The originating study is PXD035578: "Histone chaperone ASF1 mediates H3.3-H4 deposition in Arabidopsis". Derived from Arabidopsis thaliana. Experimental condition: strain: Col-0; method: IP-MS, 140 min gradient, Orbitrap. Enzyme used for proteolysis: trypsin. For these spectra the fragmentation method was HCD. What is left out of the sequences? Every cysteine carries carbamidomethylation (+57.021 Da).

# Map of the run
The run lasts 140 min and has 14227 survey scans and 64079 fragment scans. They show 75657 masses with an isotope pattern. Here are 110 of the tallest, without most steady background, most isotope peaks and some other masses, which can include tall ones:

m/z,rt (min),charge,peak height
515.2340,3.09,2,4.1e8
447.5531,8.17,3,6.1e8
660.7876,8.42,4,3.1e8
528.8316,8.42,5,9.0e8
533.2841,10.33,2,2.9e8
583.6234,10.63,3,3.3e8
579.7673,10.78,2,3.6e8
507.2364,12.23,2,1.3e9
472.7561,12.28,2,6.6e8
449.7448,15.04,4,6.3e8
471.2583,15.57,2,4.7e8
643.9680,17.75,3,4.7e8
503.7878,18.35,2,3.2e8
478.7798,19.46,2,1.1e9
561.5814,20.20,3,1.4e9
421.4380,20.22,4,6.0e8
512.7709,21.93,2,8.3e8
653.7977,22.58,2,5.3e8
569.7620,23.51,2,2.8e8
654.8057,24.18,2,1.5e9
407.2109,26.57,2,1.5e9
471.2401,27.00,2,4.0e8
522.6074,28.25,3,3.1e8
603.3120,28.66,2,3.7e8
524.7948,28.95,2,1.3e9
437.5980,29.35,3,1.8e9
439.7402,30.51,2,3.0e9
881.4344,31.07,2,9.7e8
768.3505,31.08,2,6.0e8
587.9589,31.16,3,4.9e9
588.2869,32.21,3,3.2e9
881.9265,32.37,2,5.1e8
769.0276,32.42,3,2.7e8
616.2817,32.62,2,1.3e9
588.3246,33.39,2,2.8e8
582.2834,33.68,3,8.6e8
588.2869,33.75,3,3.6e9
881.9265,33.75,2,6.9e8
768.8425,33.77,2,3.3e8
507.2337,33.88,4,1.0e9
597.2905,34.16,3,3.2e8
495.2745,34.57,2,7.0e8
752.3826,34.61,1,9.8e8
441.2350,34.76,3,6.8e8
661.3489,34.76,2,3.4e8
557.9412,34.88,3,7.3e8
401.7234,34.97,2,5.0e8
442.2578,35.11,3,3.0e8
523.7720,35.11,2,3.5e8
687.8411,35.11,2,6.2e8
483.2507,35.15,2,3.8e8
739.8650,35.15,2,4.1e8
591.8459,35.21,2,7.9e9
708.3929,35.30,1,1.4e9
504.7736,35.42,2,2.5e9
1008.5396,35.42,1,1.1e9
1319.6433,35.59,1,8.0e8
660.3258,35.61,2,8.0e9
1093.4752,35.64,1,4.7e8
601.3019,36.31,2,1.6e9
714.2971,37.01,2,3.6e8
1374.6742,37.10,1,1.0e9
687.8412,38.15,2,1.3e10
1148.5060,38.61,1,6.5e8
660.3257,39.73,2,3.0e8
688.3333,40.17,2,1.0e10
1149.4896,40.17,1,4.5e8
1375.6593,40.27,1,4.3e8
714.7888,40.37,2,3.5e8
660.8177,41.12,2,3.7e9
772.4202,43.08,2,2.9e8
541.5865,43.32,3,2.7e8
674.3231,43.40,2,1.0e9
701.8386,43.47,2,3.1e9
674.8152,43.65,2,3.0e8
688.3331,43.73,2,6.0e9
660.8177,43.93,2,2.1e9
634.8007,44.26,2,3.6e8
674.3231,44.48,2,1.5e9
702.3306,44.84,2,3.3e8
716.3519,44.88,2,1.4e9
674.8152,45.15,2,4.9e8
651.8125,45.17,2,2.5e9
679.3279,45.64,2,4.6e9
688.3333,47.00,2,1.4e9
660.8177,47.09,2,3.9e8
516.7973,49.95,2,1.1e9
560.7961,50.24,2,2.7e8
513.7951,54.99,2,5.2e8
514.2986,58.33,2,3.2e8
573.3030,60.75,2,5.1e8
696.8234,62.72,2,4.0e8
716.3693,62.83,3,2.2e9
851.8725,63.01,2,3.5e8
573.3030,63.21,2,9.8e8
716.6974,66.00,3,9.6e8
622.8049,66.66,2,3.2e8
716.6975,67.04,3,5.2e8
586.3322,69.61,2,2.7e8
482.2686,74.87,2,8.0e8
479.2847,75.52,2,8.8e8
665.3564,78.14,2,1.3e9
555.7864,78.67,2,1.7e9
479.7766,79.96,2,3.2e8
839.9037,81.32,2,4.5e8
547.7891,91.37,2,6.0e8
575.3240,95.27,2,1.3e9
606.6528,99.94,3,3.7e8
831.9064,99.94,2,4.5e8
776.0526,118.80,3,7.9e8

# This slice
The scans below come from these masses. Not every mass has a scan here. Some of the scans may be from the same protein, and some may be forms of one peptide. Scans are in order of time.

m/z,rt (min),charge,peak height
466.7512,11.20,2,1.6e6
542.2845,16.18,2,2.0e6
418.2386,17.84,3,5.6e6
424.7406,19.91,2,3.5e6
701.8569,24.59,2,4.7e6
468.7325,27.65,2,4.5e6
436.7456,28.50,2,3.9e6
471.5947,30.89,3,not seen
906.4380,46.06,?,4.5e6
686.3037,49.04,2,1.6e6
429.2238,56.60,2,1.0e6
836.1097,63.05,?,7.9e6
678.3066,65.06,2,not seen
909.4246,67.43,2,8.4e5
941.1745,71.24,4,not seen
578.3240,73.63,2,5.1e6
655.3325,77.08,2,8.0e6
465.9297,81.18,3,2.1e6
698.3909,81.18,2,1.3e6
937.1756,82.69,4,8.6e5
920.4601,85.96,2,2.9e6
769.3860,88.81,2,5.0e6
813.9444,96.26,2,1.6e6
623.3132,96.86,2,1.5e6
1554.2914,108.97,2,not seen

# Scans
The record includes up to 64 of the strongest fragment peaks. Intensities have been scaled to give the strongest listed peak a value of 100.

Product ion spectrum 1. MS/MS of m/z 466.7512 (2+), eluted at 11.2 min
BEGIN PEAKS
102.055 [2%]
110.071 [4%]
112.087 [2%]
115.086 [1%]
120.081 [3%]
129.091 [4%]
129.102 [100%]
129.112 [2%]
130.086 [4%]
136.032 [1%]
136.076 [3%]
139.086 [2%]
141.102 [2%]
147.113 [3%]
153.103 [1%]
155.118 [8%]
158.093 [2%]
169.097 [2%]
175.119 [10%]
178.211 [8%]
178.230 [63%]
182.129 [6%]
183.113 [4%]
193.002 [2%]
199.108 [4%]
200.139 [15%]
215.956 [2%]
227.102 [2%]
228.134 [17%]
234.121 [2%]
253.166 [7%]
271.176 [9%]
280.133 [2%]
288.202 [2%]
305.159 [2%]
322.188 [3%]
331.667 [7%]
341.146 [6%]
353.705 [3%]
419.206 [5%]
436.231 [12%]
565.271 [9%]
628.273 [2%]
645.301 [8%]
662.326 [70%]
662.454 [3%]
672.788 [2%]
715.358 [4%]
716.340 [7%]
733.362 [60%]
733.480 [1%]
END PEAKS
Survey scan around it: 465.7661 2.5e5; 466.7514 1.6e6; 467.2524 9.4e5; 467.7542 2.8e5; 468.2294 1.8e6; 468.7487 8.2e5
First choice: AKAPENFR
ID confidence: 99%
Peak labels:
102.055 Imm-E
112.087 Imm-R-NH3
120.081 Imm-F
141.102 int(AP-CO)
158.093 y1-NH3
169.097 int(AP)
175.119 y1
182.129 b2-H2O
183.113 b2-NH3
199.108 int(PE-CO)
200.139 b2
227.102 int(PE)
253.166 b3-H2O
271.176 b3
305.159 y2-NH3
322.188 y2
331.667 y5 2+
341.146 int(PEN)
419.206 y3-NH3
436.231 y3
565.271 y4
645.301 y5-NH3
662.326 y5
715.358 y6-H2O
716.340 y6-NH3
733.362 y6

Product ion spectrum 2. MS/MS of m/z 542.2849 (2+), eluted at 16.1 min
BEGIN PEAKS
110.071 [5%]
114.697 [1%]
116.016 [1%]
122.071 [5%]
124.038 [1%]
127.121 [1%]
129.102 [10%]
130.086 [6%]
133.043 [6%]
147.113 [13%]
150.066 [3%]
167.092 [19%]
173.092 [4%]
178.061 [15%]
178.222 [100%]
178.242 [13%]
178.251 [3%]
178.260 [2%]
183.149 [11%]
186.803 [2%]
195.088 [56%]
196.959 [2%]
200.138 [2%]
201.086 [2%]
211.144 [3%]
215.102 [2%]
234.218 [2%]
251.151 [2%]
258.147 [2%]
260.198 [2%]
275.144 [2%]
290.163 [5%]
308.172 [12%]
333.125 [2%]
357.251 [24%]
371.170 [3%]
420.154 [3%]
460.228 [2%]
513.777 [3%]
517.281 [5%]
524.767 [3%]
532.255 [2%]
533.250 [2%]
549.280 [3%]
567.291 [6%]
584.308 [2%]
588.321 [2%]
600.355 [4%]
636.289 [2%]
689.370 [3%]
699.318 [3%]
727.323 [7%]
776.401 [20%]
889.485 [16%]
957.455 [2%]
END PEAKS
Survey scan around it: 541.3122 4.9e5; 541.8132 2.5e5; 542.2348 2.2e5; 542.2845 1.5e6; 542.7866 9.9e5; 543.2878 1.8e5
First choice: GHLSTACPIK
ID confidence: 99%
Peak labels:
110.071 Imm-H
129.102 y1-H2O
130.086 y1-NH3
133.043 Imm-C(cam)
147.113 y1
167.092 a2
173.092 int(TA)
183.149 int(PI-CO)
195.088 b2
211.144 int(PI)
251.151 int(HL)
260.198 y2
275.144 b6-H2O 2+
290.163 b3-H2O
308.172 b3
333.125 int(TAC)
357.251 y3
420.154 int(STAC)
460.228 b9-H2O 2+
513.777 y9 2+
517.281 y4
549.280 b6-H2O
567.291 b6
588.321 y5
689.370 y6
727.323 b7
776.401 y7
889.485 y8

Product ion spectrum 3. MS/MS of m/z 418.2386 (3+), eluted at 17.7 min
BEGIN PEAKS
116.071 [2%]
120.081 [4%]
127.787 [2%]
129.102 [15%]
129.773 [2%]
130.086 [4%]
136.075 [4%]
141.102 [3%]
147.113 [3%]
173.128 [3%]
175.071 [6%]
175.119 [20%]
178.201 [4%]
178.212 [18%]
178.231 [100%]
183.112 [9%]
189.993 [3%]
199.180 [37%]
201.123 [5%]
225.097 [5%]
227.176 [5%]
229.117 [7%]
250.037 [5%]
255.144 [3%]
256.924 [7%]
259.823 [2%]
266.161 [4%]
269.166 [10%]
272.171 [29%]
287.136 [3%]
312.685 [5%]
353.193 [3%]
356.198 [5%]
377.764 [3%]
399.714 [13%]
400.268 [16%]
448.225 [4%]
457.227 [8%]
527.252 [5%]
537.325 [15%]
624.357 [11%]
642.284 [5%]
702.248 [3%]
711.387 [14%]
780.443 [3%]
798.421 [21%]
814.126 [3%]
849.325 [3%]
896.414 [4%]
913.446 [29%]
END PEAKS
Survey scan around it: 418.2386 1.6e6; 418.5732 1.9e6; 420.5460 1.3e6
First choice: LLLDSSSHKPR
ID confidence: 99%
Peak labels:
175.071 int(SS)
175.119 y1
199.180 a2
201.123 int(LD-CO)
225.097 int(SH)
227.176 b2
229.117 int(LD)
255.144 y2-NH3
266.161 int(HK)
269.166 y4 2+
272.171 y2
312.685 y5 2+
353.193 int(SHK)
356.198 y6 2+
399.714 y7 2+
400.268 y3
448.225 y8-H2O 2+
457.227 y8 2+
537.325 y4
624.357 y5
711.387 y6
798.421 y7
896.414 y8-NH3
913.446 y8

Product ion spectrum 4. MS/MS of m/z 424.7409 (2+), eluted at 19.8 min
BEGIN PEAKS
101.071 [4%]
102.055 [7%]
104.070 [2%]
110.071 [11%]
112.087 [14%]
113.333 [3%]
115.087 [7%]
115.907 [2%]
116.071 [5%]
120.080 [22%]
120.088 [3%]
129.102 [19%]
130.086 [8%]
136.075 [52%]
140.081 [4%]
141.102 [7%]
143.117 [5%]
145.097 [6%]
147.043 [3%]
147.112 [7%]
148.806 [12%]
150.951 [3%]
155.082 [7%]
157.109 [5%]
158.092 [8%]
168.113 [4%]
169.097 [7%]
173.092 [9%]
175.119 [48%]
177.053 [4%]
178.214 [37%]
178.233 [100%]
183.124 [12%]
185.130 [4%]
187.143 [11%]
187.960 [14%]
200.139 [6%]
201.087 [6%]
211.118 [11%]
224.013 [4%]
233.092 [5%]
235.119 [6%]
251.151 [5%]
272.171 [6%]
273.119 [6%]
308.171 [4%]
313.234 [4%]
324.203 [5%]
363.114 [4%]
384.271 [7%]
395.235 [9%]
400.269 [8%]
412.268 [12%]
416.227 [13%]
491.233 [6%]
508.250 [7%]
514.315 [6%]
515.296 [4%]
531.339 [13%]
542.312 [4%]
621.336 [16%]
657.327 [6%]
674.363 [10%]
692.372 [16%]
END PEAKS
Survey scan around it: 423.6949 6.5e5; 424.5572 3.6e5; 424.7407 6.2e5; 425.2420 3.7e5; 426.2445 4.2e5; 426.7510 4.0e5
First choice: RALAFDR
ID confidence: 98%
Peak labels:
112.087 Imm-R-NH3
120.080 Imm-F
157.109 y1-H2O
158.092 y1-NH3
175.119 y1
211.118 b2-NH3
273.119 y2-NH3
313.234 a3
324.203 b3-NH3
384.271 a4
395.235 b4-NH3
412.268 b4
416.227 prec-NH3 2+
508.250 y4
542.312 b5-NH3
621.336 y5
674.363 b6
692.372 y6

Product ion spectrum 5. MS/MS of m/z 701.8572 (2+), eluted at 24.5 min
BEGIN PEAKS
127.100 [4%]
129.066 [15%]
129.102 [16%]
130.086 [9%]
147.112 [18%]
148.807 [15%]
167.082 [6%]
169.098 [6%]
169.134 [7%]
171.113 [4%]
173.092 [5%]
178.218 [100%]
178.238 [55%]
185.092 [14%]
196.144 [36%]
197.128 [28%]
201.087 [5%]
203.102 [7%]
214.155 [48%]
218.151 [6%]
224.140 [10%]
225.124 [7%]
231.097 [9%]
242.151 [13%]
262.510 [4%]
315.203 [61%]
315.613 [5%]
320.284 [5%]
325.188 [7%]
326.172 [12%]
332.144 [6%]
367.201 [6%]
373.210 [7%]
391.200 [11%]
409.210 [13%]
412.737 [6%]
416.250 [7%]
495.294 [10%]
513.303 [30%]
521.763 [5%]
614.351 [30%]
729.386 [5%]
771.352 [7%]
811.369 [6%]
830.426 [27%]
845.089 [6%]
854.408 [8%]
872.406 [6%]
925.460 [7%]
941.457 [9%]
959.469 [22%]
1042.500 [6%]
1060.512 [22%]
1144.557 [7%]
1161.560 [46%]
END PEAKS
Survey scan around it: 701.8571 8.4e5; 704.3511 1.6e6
First choice: QITTETDTPTPAK
ID confidence: 99%
Peak labels:
129.102 y1-H2O
130.086 y1-NH3
147.112 y1
169.098 int(PA)
185.092 int(TT-H2O)
203.102 int(TT)
214.155 a2
218.151 y2
224.140 b2-H2O
225.124 b2-NH3
231.097 int(TE)
242.151 b2
315.203 y3
325.188 b3-H2O
326.172 b3-NH3
332.144 int(TTE)
416.250 y4
495.294 y5-H2O
513.303 y5
521.763 y10-H2O 2+
614.351 y6
729.386 y7
771.352 b7-H2O
830.426 y8
872.406 b8-H2O
941.457 y9-H2O
959.469 y9
1042.500 y10-H2O
1060.512 y10
1161.560 y11

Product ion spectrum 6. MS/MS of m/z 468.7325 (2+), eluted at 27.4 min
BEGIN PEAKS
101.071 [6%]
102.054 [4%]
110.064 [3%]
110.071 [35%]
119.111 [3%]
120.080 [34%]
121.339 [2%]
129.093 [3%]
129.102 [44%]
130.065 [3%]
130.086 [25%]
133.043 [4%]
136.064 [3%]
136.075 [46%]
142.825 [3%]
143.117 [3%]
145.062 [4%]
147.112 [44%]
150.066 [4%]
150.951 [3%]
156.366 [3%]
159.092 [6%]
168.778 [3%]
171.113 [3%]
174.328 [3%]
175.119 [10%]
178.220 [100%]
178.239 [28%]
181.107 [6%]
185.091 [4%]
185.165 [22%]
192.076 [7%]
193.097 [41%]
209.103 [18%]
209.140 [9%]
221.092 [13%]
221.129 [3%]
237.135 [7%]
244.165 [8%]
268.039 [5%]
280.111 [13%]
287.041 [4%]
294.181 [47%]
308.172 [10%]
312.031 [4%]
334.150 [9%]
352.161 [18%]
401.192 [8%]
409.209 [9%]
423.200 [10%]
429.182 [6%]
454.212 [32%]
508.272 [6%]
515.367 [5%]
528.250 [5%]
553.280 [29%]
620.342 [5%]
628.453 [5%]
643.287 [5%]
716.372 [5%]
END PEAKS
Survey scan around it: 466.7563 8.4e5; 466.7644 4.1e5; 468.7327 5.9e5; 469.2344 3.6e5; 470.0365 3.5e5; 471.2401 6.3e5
First choice: GYAHVDFK
ID confidence: 99%
Peak labels:
110.071 Imm-H
120.080 Imm-F
129.102 y1-H2O
130.086 y1-NH3
136.075 Imm-Y
147.112 y1
193.097 a2
221.092 b2
294.181 y2
308.172 int(AHV)
352.161 int(HVD)
401.192 a4
409.209 y3
423.200 int(AHVD)
429.182 b4
508.272 y4
528.250 b5
643.287 b6
716.372 y6

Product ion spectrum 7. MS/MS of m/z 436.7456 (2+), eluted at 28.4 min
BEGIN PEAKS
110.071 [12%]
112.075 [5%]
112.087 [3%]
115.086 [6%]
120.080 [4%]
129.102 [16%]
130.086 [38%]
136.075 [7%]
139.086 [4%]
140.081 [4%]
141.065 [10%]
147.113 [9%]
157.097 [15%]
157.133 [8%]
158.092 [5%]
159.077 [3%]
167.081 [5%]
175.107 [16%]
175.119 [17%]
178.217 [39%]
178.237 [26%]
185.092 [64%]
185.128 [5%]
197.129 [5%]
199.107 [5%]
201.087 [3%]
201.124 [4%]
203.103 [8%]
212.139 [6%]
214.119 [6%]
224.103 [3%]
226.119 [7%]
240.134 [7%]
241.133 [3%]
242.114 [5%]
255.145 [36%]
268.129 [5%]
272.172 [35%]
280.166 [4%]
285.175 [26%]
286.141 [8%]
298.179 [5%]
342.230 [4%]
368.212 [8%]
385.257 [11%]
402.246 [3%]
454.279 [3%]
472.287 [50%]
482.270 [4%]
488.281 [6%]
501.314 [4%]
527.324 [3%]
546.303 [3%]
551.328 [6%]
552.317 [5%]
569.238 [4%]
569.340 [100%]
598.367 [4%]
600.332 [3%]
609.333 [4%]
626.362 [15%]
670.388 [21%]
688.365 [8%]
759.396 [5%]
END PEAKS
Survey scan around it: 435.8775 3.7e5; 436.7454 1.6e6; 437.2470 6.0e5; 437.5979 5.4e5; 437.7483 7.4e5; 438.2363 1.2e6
First choice: TTTPSIPR
ID confidence: 99%
Peak labels:
112.087 Imm-R-NH3
158.092 y1-NH3
175.107 a2
175.119 y1
185.092 b2-H2O
199.107 int(TP)
201.124 int(SI)
203.103 b2
255.145 y2-NH3
272.172 y2
280.166 int(PSI-H2O)
285.175 y5 2+
286.141 b3-H2O
298.179 int(PSI)
385.257 y3
454.279 y4-H2O
472.287 y4
551.328 y5-H2O
552.317 y5-NH3
569.340 y5
670.388 y6

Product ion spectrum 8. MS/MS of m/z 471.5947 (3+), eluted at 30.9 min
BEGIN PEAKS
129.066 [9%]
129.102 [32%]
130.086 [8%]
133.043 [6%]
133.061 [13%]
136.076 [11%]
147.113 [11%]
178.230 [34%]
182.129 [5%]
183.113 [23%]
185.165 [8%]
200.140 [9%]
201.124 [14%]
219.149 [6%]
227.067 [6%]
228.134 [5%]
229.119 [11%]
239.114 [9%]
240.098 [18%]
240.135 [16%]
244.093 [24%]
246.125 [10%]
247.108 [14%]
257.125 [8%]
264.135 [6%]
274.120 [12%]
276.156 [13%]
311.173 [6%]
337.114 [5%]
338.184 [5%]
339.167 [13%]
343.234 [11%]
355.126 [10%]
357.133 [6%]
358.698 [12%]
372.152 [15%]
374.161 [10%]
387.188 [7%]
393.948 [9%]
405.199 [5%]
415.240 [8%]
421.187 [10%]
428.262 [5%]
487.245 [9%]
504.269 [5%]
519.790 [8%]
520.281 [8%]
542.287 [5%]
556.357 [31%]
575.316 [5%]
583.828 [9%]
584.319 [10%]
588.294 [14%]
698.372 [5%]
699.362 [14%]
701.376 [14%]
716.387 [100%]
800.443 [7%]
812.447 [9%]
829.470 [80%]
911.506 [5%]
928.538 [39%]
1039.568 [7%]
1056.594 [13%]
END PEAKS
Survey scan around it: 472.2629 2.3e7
First choice: LDQQVICGRPVK
ID confidence: 99%
Peak labels:
129.102 y1-H2O
130.086 y1-NH3
133.043 Imm-C(cam)
147.113 y1
200.140 int(QV-CO)
201.124 a2
228.134 int(QV)
229.119 b2
244.093 int(DQ)
257.125 int(QQ)
274.120 int(IC)
339.167 b3-H2O
343.234 y3
358.698 y6 2+
372.152 int(DQQ)
374.161 int(CGR)
415.240 y7 2+
487.245 int(ICGR)
556.357 y5
584.319 y10-NH3 2+
699.362 y6-NH3
716.387 y6
812.447 y7-NH3
829.470 y7
911.506 y8-NH3
928.538 y8
1039.568 y9-NH3
1056.594 y9

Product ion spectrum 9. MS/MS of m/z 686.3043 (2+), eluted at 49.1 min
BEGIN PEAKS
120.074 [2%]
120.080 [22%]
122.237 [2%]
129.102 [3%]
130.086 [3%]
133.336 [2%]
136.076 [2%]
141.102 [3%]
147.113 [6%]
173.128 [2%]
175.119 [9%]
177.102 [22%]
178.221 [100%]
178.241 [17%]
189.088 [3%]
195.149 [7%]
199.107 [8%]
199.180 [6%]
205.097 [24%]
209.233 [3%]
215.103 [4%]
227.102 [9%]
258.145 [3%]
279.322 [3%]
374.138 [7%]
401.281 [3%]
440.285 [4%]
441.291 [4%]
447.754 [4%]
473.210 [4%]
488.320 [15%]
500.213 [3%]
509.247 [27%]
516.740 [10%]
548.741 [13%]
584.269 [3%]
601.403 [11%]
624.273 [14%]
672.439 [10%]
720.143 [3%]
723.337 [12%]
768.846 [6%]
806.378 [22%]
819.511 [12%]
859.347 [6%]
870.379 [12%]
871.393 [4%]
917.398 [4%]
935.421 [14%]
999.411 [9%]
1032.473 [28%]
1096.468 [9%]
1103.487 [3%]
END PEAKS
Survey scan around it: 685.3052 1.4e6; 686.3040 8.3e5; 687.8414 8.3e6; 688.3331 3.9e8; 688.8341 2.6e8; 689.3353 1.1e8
First choice: GFAPEM[Oxidation]VDGYNR
ID confidence: 99%
Peak labels:
120.080 Imm-F
136.076 Imm-Y
175.119 y1
177.102 a2
205.097 b2
374.138 int(PEM[Oxidation])
500.213 y8 2+
509.247 y4
516.740 y9-CH4SO 2+
548.741 y9 2+
584.269 y10 2+
624.273 y5
723.337 y6
806.378 y7-CH4SO
870.379 y7
935.421 y8-CH4SO
999.411 y8
1032.473 y9-CH4SO
1096.468 y9

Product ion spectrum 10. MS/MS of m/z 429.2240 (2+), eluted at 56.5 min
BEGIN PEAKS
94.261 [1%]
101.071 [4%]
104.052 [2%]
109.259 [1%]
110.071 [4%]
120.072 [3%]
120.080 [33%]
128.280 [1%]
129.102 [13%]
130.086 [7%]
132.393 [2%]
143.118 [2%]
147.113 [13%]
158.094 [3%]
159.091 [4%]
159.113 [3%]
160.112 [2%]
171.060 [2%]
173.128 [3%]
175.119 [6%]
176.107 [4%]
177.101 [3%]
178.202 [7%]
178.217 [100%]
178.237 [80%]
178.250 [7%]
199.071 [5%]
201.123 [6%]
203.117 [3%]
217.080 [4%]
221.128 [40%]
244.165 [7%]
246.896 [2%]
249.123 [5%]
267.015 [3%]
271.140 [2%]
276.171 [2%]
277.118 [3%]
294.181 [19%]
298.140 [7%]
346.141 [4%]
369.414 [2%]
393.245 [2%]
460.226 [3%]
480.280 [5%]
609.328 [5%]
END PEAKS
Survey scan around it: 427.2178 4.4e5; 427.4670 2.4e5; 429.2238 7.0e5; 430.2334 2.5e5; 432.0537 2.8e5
First choice: TFESVFK
ID confidence: 99%
Peak labels:
120.080 Imm-F
129.102 y1-H2O
130.086 y1-NH3
147.113 y1
221.128 a2
249.123 b2
276.171 y2-H2O
294.181 y2
393.245 y3
480.280 y4
609.328 y5

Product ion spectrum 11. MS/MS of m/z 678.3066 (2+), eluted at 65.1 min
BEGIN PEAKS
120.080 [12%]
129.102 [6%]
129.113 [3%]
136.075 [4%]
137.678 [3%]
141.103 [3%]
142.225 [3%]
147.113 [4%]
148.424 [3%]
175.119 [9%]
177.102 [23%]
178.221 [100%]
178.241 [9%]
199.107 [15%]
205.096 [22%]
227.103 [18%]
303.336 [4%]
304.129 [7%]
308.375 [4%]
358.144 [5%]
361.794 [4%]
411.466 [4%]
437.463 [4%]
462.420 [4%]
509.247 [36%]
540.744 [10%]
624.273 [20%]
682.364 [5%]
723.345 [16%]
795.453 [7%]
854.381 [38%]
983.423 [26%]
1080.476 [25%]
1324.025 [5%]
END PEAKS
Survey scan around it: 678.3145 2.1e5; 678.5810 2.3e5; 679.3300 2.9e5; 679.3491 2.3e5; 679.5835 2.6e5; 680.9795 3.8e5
Against scan 9, this peptide measures about 16.00 Da lighter. Shared peaks include that scan's b2, y1, y4, y5 and y6. Moved by the same mass, divided by the ion's charge: scan 9's y7 to 854.381, y8 to 983.423, y9 to 1080.476, y9 2+ to 540.744.
First choice: GFAPEMVDGYNR
ID confidence: 99%
Peak labels:
120.080 Imm-F
129.113 Imm-R
136.075 Imm-Y
175.119 y1
177.102 a2
199.107 int(PE-CO)
205.096 b2
227.103 int(PE)
358.144 int(PEM)
509.247 y4
540.744 y9 2+
624.273 y5
723.345 y6
854.381 y7
983.423 y8
1080.476 y9

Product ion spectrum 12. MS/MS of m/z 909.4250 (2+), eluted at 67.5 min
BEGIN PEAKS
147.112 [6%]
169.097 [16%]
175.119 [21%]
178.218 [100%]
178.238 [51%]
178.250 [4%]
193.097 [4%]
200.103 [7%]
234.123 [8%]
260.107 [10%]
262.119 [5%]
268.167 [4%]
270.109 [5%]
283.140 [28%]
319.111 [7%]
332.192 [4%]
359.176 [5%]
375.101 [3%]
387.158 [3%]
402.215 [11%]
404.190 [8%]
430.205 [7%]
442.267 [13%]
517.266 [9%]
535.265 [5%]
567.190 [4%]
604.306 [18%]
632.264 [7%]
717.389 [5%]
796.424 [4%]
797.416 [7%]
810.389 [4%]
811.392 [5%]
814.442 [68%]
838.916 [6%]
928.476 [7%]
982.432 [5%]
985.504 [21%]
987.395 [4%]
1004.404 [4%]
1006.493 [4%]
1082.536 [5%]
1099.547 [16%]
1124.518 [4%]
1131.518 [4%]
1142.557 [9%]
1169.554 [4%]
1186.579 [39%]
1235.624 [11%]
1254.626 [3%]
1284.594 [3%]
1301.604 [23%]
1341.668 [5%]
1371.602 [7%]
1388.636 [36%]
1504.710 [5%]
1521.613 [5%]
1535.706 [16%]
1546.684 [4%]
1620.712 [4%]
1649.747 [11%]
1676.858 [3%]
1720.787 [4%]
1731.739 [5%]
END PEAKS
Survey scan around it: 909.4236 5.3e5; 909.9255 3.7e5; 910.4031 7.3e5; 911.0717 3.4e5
First choice: PANFSDSNGNPLSLNDR
ID confidence: 99%
Peak labels:
169.097 b2
175.119 y1
234.123 int(NF-CO)
262.119 int(NF)
283.140 b3
387.158 y3-NH3
402.215 a4
404.190 y3
430.205 b4
604.306 y5
632.264 b6
717.389 y6
796.424 y7-H2O
797.416 y7-NH3
814.442 y7
928.476 y8
985.504 y9
1004.404 b10
1099.547 y10
1169.554 y11-NH3
1186.579 y11
1301.604 y12
1371.602 y13-NH3
1388.636 y13
1535.706 y14
1649.747 y15
1720.787 y16

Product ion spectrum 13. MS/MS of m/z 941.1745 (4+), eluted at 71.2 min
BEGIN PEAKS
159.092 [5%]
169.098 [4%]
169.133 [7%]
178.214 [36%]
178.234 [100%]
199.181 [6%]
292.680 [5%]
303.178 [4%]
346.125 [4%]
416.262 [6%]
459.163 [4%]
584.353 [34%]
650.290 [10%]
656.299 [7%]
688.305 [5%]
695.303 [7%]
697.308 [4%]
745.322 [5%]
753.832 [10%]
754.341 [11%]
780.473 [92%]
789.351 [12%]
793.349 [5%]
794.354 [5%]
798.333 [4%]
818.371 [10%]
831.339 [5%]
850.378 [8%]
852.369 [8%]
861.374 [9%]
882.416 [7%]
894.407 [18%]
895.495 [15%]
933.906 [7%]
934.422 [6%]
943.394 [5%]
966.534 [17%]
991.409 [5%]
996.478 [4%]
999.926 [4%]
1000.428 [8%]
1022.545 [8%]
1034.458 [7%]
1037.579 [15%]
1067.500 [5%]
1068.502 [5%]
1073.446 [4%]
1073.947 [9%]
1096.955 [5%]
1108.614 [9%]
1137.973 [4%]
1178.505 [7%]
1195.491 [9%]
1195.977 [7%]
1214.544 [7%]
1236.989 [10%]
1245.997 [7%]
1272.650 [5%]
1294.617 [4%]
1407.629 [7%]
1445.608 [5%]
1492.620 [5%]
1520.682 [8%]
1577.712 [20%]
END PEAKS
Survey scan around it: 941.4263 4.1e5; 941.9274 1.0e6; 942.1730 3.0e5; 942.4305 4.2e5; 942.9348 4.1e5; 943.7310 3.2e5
First choice: DRPATDHTPGETNNAGSYNM[Oxidation]EDTYAAADPVPALAGR
ID confidence: 99%
Peak labels:
169.098 int(PA)
292.680 y6 2+
303.178 y3
346.125 int(EDT)
416.262 y4
584.353 y6
656.299 b6
688.305 b13-NH3 2+
745.322 b14-NH3 2+
753.832 b14 2+
780.473 y8
789.351 b15 2+
793.349 b7
794.354 b7 isotope
852.369 b17-H2O 2+
861.374 b17 2+
882.416 y17 2+
894.407 b8
895.495 y9
933.906 b18-H2O 2+
966.534 y10
991.409 b19-NH3 2+
999.926 b19 2+
1000.428 b19 2+ isotope
1037.579 y11
1073.446 b20 2+
1073.947 b20 2+ isotope
1108.614 y12
1137.973 b21 2+
1195.491 b22 2+
1236.989 b23-H2O 2+
1245.997 b23 2+
1577.712 b15

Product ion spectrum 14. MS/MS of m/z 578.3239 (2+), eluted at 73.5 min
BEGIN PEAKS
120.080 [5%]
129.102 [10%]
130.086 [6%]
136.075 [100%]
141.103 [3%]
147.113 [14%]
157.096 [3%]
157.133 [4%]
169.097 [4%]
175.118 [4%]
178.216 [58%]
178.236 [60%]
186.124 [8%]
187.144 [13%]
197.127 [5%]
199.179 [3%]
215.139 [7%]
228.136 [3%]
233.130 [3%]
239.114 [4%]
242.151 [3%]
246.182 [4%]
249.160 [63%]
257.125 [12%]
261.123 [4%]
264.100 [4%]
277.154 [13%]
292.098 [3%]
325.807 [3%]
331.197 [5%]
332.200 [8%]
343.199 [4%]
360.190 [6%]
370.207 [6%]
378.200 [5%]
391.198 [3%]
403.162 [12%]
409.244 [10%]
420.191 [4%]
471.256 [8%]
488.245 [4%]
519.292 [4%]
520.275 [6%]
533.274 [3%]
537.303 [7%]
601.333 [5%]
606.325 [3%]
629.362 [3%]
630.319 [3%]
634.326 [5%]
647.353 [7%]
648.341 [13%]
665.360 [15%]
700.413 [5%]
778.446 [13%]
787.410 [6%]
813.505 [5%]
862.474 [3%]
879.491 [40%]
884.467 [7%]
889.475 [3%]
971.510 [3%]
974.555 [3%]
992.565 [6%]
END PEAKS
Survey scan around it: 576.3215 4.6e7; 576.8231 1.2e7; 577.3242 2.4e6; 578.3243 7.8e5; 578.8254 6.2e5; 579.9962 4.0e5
First choice: YLTIQQYVK
ID confidence: 99%
Peak labels:
129.102 y1-H2O
130.086 y1-NH3
136.075 Imm-Y
147.113 y1
187.144 int(LT-CO)
197.127 int(LT-H2O)
215.139 int(LT)
242.151 int(IQ)
246.182 y2
249.160 a2
257.125 int(QQ)
277.154 b2
343.199 int(TIQ)
360.190 b3-H2O
370.207 int(IQQ)
378.200 b3
391.198 int(QYV)
409.244 y3
471.256 int(TIQQ)
519.292 y4-H2O
520.275 y4-NH3
533.274 int(IQQY)
537.303 y4
601.333 b5-H2O
648.341 y5-NH3
665.360 y5
778.446 y6
862.474 y7-NH3
879.491 y7

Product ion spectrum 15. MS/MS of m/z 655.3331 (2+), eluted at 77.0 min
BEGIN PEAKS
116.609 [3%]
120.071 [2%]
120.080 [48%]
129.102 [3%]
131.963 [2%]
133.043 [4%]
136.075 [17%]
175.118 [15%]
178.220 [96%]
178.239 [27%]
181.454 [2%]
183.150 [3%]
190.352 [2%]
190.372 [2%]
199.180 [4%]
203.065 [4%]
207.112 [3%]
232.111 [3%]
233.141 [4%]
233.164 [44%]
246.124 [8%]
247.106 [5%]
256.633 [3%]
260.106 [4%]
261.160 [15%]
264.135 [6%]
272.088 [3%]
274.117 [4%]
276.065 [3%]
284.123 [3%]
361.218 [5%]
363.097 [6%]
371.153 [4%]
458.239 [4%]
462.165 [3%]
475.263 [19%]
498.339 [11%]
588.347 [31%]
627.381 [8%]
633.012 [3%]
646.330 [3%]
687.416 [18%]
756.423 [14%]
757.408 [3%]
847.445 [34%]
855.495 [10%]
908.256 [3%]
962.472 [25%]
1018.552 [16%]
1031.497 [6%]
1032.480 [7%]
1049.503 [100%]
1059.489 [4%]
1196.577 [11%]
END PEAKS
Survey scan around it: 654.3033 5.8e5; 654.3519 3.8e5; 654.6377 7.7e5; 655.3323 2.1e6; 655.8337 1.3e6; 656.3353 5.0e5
First choice: LFSDCVINSVR
ID confidence: 99%
Peak labels:
120.080 Imm-F
133.043 Imm-C(cam)
175.118 y1
203.065 int(SD)
232.111 int(CV-CO)
233.164 a2
260.106 int(CV)
261.160 b2
276.065 int(DC)
361.218 y3
363.097 int(SDC)
458.239 y4-NH3
462.165 int(SDCV)
475.263 y4
588.347 y5
646.330 prec-H2O 2+
687.416 y6
847.445 y7
962.472 y8
1031.497 y9-H2O
1032.480 y9-NH3
1049.503 y9
1196.577 y10
Probable second peptide in the scan: QYYVEEPLLR/2 at m/z 655.34, with y4 498.339, y5 627.381, y6 756.423, y7 855.495, y8 1018.552

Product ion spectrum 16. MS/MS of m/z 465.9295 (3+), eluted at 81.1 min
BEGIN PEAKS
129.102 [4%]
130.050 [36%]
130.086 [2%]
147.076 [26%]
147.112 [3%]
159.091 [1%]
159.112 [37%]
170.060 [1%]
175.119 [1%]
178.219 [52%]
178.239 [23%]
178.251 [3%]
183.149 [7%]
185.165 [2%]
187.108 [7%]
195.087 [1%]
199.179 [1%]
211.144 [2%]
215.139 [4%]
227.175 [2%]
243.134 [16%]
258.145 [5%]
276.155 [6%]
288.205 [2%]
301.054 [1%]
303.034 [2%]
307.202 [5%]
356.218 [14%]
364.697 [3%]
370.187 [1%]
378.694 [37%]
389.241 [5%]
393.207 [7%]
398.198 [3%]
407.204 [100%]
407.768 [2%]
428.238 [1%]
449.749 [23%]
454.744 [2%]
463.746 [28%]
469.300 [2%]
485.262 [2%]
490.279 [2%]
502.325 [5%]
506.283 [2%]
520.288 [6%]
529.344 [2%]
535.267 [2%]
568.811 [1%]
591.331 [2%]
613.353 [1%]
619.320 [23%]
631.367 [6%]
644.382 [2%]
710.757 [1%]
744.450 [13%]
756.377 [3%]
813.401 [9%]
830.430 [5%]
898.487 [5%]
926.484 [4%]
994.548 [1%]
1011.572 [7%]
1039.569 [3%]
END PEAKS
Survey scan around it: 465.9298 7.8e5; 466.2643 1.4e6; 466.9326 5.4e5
First choice: RVSFEHGLLPIQ
ID confidence: 99%
Peak labels:
130.050 y1-NH3
147.076 y1
159.112 int(VS-CO)
183.149 int(LP-CO)
187.108 int(VS)
195.087 int(HG)
199.179 int(LL-CO)
211.144 int(LP)
227.175 int(LL)
243.134 y2-NH3
378.694 b6 2+
398.198 b7-H2O 2+
407.204 b7 2+
454.744 b8-H2O 2+
463.746 b8 2+
490.279 b4
520.288 b9 2+
568.811 b10 2+
619.320 b5
756.377 b6
813.401 b7
898.487 a8
926.484 b8
1011.572 a9
1039.569 b9

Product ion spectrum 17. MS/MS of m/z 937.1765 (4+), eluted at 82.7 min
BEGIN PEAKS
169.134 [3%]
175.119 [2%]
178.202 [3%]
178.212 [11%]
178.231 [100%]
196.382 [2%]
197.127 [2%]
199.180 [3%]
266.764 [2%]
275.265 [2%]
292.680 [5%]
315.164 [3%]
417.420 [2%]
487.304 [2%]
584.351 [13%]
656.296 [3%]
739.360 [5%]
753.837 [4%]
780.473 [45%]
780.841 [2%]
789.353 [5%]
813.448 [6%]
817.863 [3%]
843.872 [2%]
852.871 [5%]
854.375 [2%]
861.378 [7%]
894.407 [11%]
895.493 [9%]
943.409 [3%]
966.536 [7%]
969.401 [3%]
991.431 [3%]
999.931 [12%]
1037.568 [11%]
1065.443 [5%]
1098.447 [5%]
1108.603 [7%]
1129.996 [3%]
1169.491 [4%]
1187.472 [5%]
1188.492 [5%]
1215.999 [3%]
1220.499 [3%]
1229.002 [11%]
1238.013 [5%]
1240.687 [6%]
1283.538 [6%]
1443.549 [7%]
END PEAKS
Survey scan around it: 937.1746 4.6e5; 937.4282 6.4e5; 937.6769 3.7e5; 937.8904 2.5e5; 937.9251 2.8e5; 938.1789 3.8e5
Relative to scan 13, this peptide measures about 15.99 Da lighter. Shared peaks include scan 13's b19 2+, y6, y6 2+, y8, y9, y10, y11 and y12. Moved by the same mass, divided by the ion's charge: that scan's b20 2+ to 1065.443, b22 2+ to 1187.472, b23 2+ to 1238.013.
First choice: DRPATDHTPGETNNAGSYNMEDTYAAADPVPALAGR
ID confidence: 99%
Peak labels:
169.134 int(PV-CO)
175.119 y1
197.127 int(PV)
292.680 y6 2+
487.304 y5
584.351 y6
656.296 b6
753.837 b14 2+
780.473 y8
780.841 b15-NH3 2+
789.353 b15 2+
817.863 b16 2+
852.871 b17-NH3 2+
861.378 b17 2+
894.407 b8
895.493 y9
966.536 y10
991.431 b19-NH3 2+
999.931 b19 2+
1037.568 y11
1065.443 b20 2+
1108.603 y12
1187.472 b22 2+
1229.002 b23-H2O 2+
1238.013 b23 2+

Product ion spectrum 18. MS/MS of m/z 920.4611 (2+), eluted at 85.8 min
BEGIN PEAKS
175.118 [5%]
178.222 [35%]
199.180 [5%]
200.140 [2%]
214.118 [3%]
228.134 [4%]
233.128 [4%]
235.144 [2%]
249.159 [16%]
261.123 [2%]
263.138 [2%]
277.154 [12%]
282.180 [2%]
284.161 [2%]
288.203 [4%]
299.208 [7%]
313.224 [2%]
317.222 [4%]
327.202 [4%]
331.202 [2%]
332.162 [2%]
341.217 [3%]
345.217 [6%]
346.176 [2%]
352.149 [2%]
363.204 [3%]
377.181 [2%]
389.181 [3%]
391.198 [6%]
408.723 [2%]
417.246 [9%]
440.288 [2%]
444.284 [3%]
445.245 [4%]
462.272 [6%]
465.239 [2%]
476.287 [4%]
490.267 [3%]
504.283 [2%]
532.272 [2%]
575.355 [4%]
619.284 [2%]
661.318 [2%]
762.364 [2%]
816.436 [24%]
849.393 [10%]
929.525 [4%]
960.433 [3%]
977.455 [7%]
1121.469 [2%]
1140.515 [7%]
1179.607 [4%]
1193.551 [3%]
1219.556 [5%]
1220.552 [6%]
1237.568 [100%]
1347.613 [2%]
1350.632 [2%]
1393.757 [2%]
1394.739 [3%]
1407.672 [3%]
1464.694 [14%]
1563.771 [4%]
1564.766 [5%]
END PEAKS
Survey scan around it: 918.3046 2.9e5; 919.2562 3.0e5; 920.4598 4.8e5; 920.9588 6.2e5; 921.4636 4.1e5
First choice: LYVGGIPYQSTEDEIR
ID confidence: 99%
Peak labels:
175.118 y1
214.118 int(VGG)
228.134 int(GGI)
233.128 int(PY-CO)
235.144 int(YV-CO)
249.159 a2
261.123 int(PY)
263.138 int(YV)
277.154 b2
288.203 y2
327.202 int(VGGI)
377.181 int(YVGG)
389.181 int(PYQ)
417.246 y3
462.272 a5
490.267 b5
532.272 y4
619.284 y10 2+
661.318 y5
762.364 y6
849.393 y7
960.433 y8-NH3
977.455 y8
1140.515 y9
1179.607 b11
1219.556 y10-H2O
1220.552 y10-NH3
1237.568 y10
1407.672 y12
1464.694 y13
1563.771 y14
1564.766 y14 isotope

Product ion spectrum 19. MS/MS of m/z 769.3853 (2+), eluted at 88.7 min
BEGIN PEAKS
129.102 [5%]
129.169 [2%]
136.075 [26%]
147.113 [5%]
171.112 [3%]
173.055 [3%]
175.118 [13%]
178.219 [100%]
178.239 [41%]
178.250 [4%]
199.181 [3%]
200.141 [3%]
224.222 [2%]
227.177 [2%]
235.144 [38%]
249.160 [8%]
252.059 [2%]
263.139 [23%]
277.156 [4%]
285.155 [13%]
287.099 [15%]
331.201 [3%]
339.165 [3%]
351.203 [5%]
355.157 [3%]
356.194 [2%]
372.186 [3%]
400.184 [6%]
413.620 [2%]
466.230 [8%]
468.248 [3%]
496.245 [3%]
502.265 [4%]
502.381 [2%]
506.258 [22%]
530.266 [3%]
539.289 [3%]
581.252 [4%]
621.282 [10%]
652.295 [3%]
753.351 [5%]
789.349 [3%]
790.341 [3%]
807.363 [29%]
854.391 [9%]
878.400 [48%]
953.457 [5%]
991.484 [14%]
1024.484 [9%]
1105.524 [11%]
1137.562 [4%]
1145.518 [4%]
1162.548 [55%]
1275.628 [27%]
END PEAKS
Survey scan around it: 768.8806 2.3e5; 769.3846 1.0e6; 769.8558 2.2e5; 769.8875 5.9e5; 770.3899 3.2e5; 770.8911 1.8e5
First choice: VYIGNLAWDTTER
ID confidence: 99%
Peak labels:
136.075 Imm-Y
171.112 int(IG)
175.118 y1
235.144 a2
249.160 int(YI-CO)
263.139 b2
277.156 int(YI)
285.155 int(IGN)
356.194 int(GNLA)
496.245 y8 2+
506.258 y4
530.266 b5-NH3
621.282 y5
789.349 y6-H2O
790.341 y6-NH3
807.363 y6
878.400 y7
991.484 y8
1105.524 y9
1145.518 y10-NH3
1162.548 y10
1275.628 y11

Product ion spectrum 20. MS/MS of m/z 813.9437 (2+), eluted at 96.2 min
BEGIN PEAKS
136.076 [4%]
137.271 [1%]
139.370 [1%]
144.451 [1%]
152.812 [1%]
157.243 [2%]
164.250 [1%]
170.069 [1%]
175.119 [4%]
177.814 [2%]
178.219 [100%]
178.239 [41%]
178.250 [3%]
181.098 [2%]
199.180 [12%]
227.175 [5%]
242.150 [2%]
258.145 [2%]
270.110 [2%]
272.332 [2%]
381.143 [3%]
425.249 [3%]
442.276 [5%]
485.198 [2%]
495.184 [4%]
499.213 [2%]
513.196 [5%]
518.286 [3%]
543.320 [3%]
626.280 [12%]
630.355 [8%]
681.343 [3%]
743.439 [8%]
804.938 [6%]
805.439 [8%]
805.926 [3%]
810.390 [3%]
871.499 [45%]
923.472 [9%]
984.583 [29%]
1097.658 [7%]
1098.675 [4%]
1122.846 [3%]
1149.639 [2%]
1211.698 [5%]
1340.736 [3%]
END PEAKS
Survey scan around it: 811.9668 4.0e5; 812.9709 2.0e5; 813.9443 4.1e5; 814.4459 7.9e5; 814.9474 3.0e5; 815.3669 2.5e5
First choice: QGTENLLGALSTPAVR
ID confidence: 99%
Peak labels:
175.119 y1
199.180 int(LL-CO)
227.175 int(LL)
242.150 int(LGA)
270.110 b3-NH3
425.249 y4-NH3
442.276 y4
513.196 b5-NH3
543.320 y5
626.280 b6-NH3
630.355 y6
743.439 y7
804.938 prec-H2O 2+
805.439 prec-NH3 2+
871.499 y9
984.583 y10
1097.658 y11
1211.698 y12
1340.736 y13

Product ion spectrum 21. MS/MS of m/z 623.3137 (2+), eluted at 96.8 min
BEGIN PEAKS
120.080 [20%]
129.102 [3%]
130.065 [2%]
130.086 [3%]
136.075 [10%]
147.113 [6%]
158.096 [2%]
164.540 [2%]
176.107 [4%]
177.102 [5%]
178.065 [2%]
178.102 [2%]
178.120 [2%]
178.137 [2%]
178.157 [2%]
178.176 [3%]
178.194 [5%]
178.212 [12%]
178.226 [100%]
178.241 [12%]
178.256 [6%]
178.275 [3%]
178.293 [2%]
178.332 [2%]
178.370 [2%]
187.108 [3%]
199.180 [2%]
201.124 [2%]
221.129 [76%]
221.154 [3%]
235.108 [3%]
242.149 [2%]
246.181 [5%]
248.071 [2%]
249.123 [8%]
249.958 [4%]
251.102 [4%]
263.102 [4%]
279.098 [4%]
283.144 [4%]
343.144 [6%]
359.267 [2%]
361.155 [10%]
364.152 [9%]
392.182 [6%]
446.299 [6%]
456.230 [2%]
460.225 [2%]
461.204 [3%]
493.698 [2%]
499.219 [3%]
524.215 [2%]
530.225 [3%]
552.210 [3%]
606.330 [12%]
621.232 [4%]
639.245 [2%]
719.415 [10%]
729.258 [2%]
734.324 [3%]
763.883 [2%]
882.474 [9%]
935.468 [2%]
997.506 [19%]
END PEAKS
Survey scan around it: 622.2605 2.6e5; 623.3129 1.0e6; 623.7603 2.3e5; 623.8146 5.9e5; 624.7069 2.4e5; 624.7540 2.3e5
First choice: TFDYICSLVK
ID confidence: 99%
Peak labels:
120.080 Imm-F
129.102 y1-H2O
130.086 y1-NH3
136.075 Imm-Y
147.113 y1
201.124 int(SL)
221.129 a2
235.108 int(FD-CO)
246.181 y2
248.071 int(CS)
249.123 b2
251.102 int(DY-CO)
263.102 int(FD)
279.098 int(DY)
343.144 int(ICS-H2O)
359.267 y3
361.155 int(ICS)
364.152 b3
392.182 int(DYI)
446.299 y4
460.225 int(CSLV)
524.215 int(YICS)
606.330 y5
719.415 y6
882.474 y7
997.506 y8

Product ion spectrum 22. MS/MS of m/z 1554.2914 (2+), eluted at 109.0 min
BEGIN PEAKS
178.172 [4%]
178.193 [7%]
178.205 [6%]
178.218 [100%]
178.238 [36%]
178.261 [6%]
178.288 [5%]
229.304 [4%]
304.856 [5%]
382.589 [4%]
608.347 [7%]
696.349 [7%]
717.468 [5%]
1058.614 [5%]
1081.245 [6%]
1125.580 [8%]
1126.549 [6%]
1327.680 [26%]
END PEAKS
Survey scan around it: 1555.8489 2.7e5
First choice: unidentified

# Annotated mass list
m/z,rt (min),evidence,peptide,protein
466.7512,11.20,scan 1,AKAPENFR,LFNR2
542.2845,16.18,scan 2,GHLSTACPIK,hypothetical protein (A0A7G2ET39)
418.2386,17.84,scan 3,LLLDSSSHKPR,hypothetical protein (A0A7G2ET39)
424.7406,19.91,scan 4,RALAFDR,hypothetical protein (A0A7G2ET39)
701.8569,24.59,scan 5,QITTETDTPTPAK,LFNR2
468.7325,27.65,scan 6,GYAHVDFK,hypothetical protein (A0A7G2ET39)
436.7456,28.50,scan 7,TTTPSIPR,hypothetical protein (A0A7G2ET39)
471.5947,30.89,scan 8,LDQQVICGRPVK,hypothetical protein (A0A7G2ET39)
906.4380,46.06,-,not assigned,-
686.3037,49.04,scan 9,GFAPEM[Oxidation]VDGYNR,hypothetical protein (A0A7G2ET39)
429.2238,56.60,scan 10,TFESVFK,hypothetical protein (A0A7G2ET39)
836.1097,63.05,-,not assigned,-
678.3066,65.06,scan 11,GFAPEMVDGYNR,hypothetical protein (A0A7G2ET39)
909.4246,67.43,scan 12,PANFSDSNGNPLSLNDR,hypothetical protein (A0A7G2ET39)
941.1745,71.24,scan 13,DRPATDHTPGETNNAGSYNM[Oxidation]EDTYAAADPVPALAGR,hypothetical protein (A0A7G2ET39)
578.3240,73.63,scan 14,YLTIQQYVK,hypothetical protein (A0A7G2ET39)
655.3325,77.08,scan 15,LFSDCVINSVR,hypothetical protein (A0A7G2ET39)
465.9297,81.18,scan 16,RVSFEHGLLPIQ,TBCC domain-containing protein 1 (A0A178VHF8)
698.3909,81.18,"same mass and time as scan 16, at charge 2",RVSFEHGLLPIQ,TBCC domain-containing protein 1 (A0A178VHF8)
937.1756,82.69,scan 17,DRPATDHTPGETNNAGSYNMEDTYAAADPVPALAGR,hypothetical protein (A0A7G2ET39)
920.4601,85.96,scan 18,LYVGGIPYQSTEDEIR,hypothetical protein (A0A7G2ET39)
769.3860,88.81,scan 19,VYIGNLAWDTTER,hypothetical protein (A0A7G2ET39)
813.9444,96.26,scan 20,QGTENLLGALSTPAVR,BCE2
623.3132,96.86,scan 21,TFDYICSLVK,hypothetical protein (A0A7G2ET39)
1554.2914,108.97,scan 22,not assigned,-

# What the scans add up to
- Scans 1 and 5: 2 peptides of Ferredoxin--NADP reductase, leaf isozyme 2, chloroplastic (LFNR2, Q8W493). These scans cover residues 57-69 and 276-283 of its 369 residues.
- Scans 2, 3, 4, 6, 7, 8, 9, 10, 11, 12, 13, 14, 15, 17, 18, 19 and 21: 15 peptides of hypothetical protein (AT9943_LOCUS13693, A0A7G2ET39). These scans cover residues 36-46, 163-178, 217-223, 230-246, 252-276, 281-291, 303-310, 321-332, 339-374, 404-413, 586-592, 597-606 and 613-629 of its 921 residues.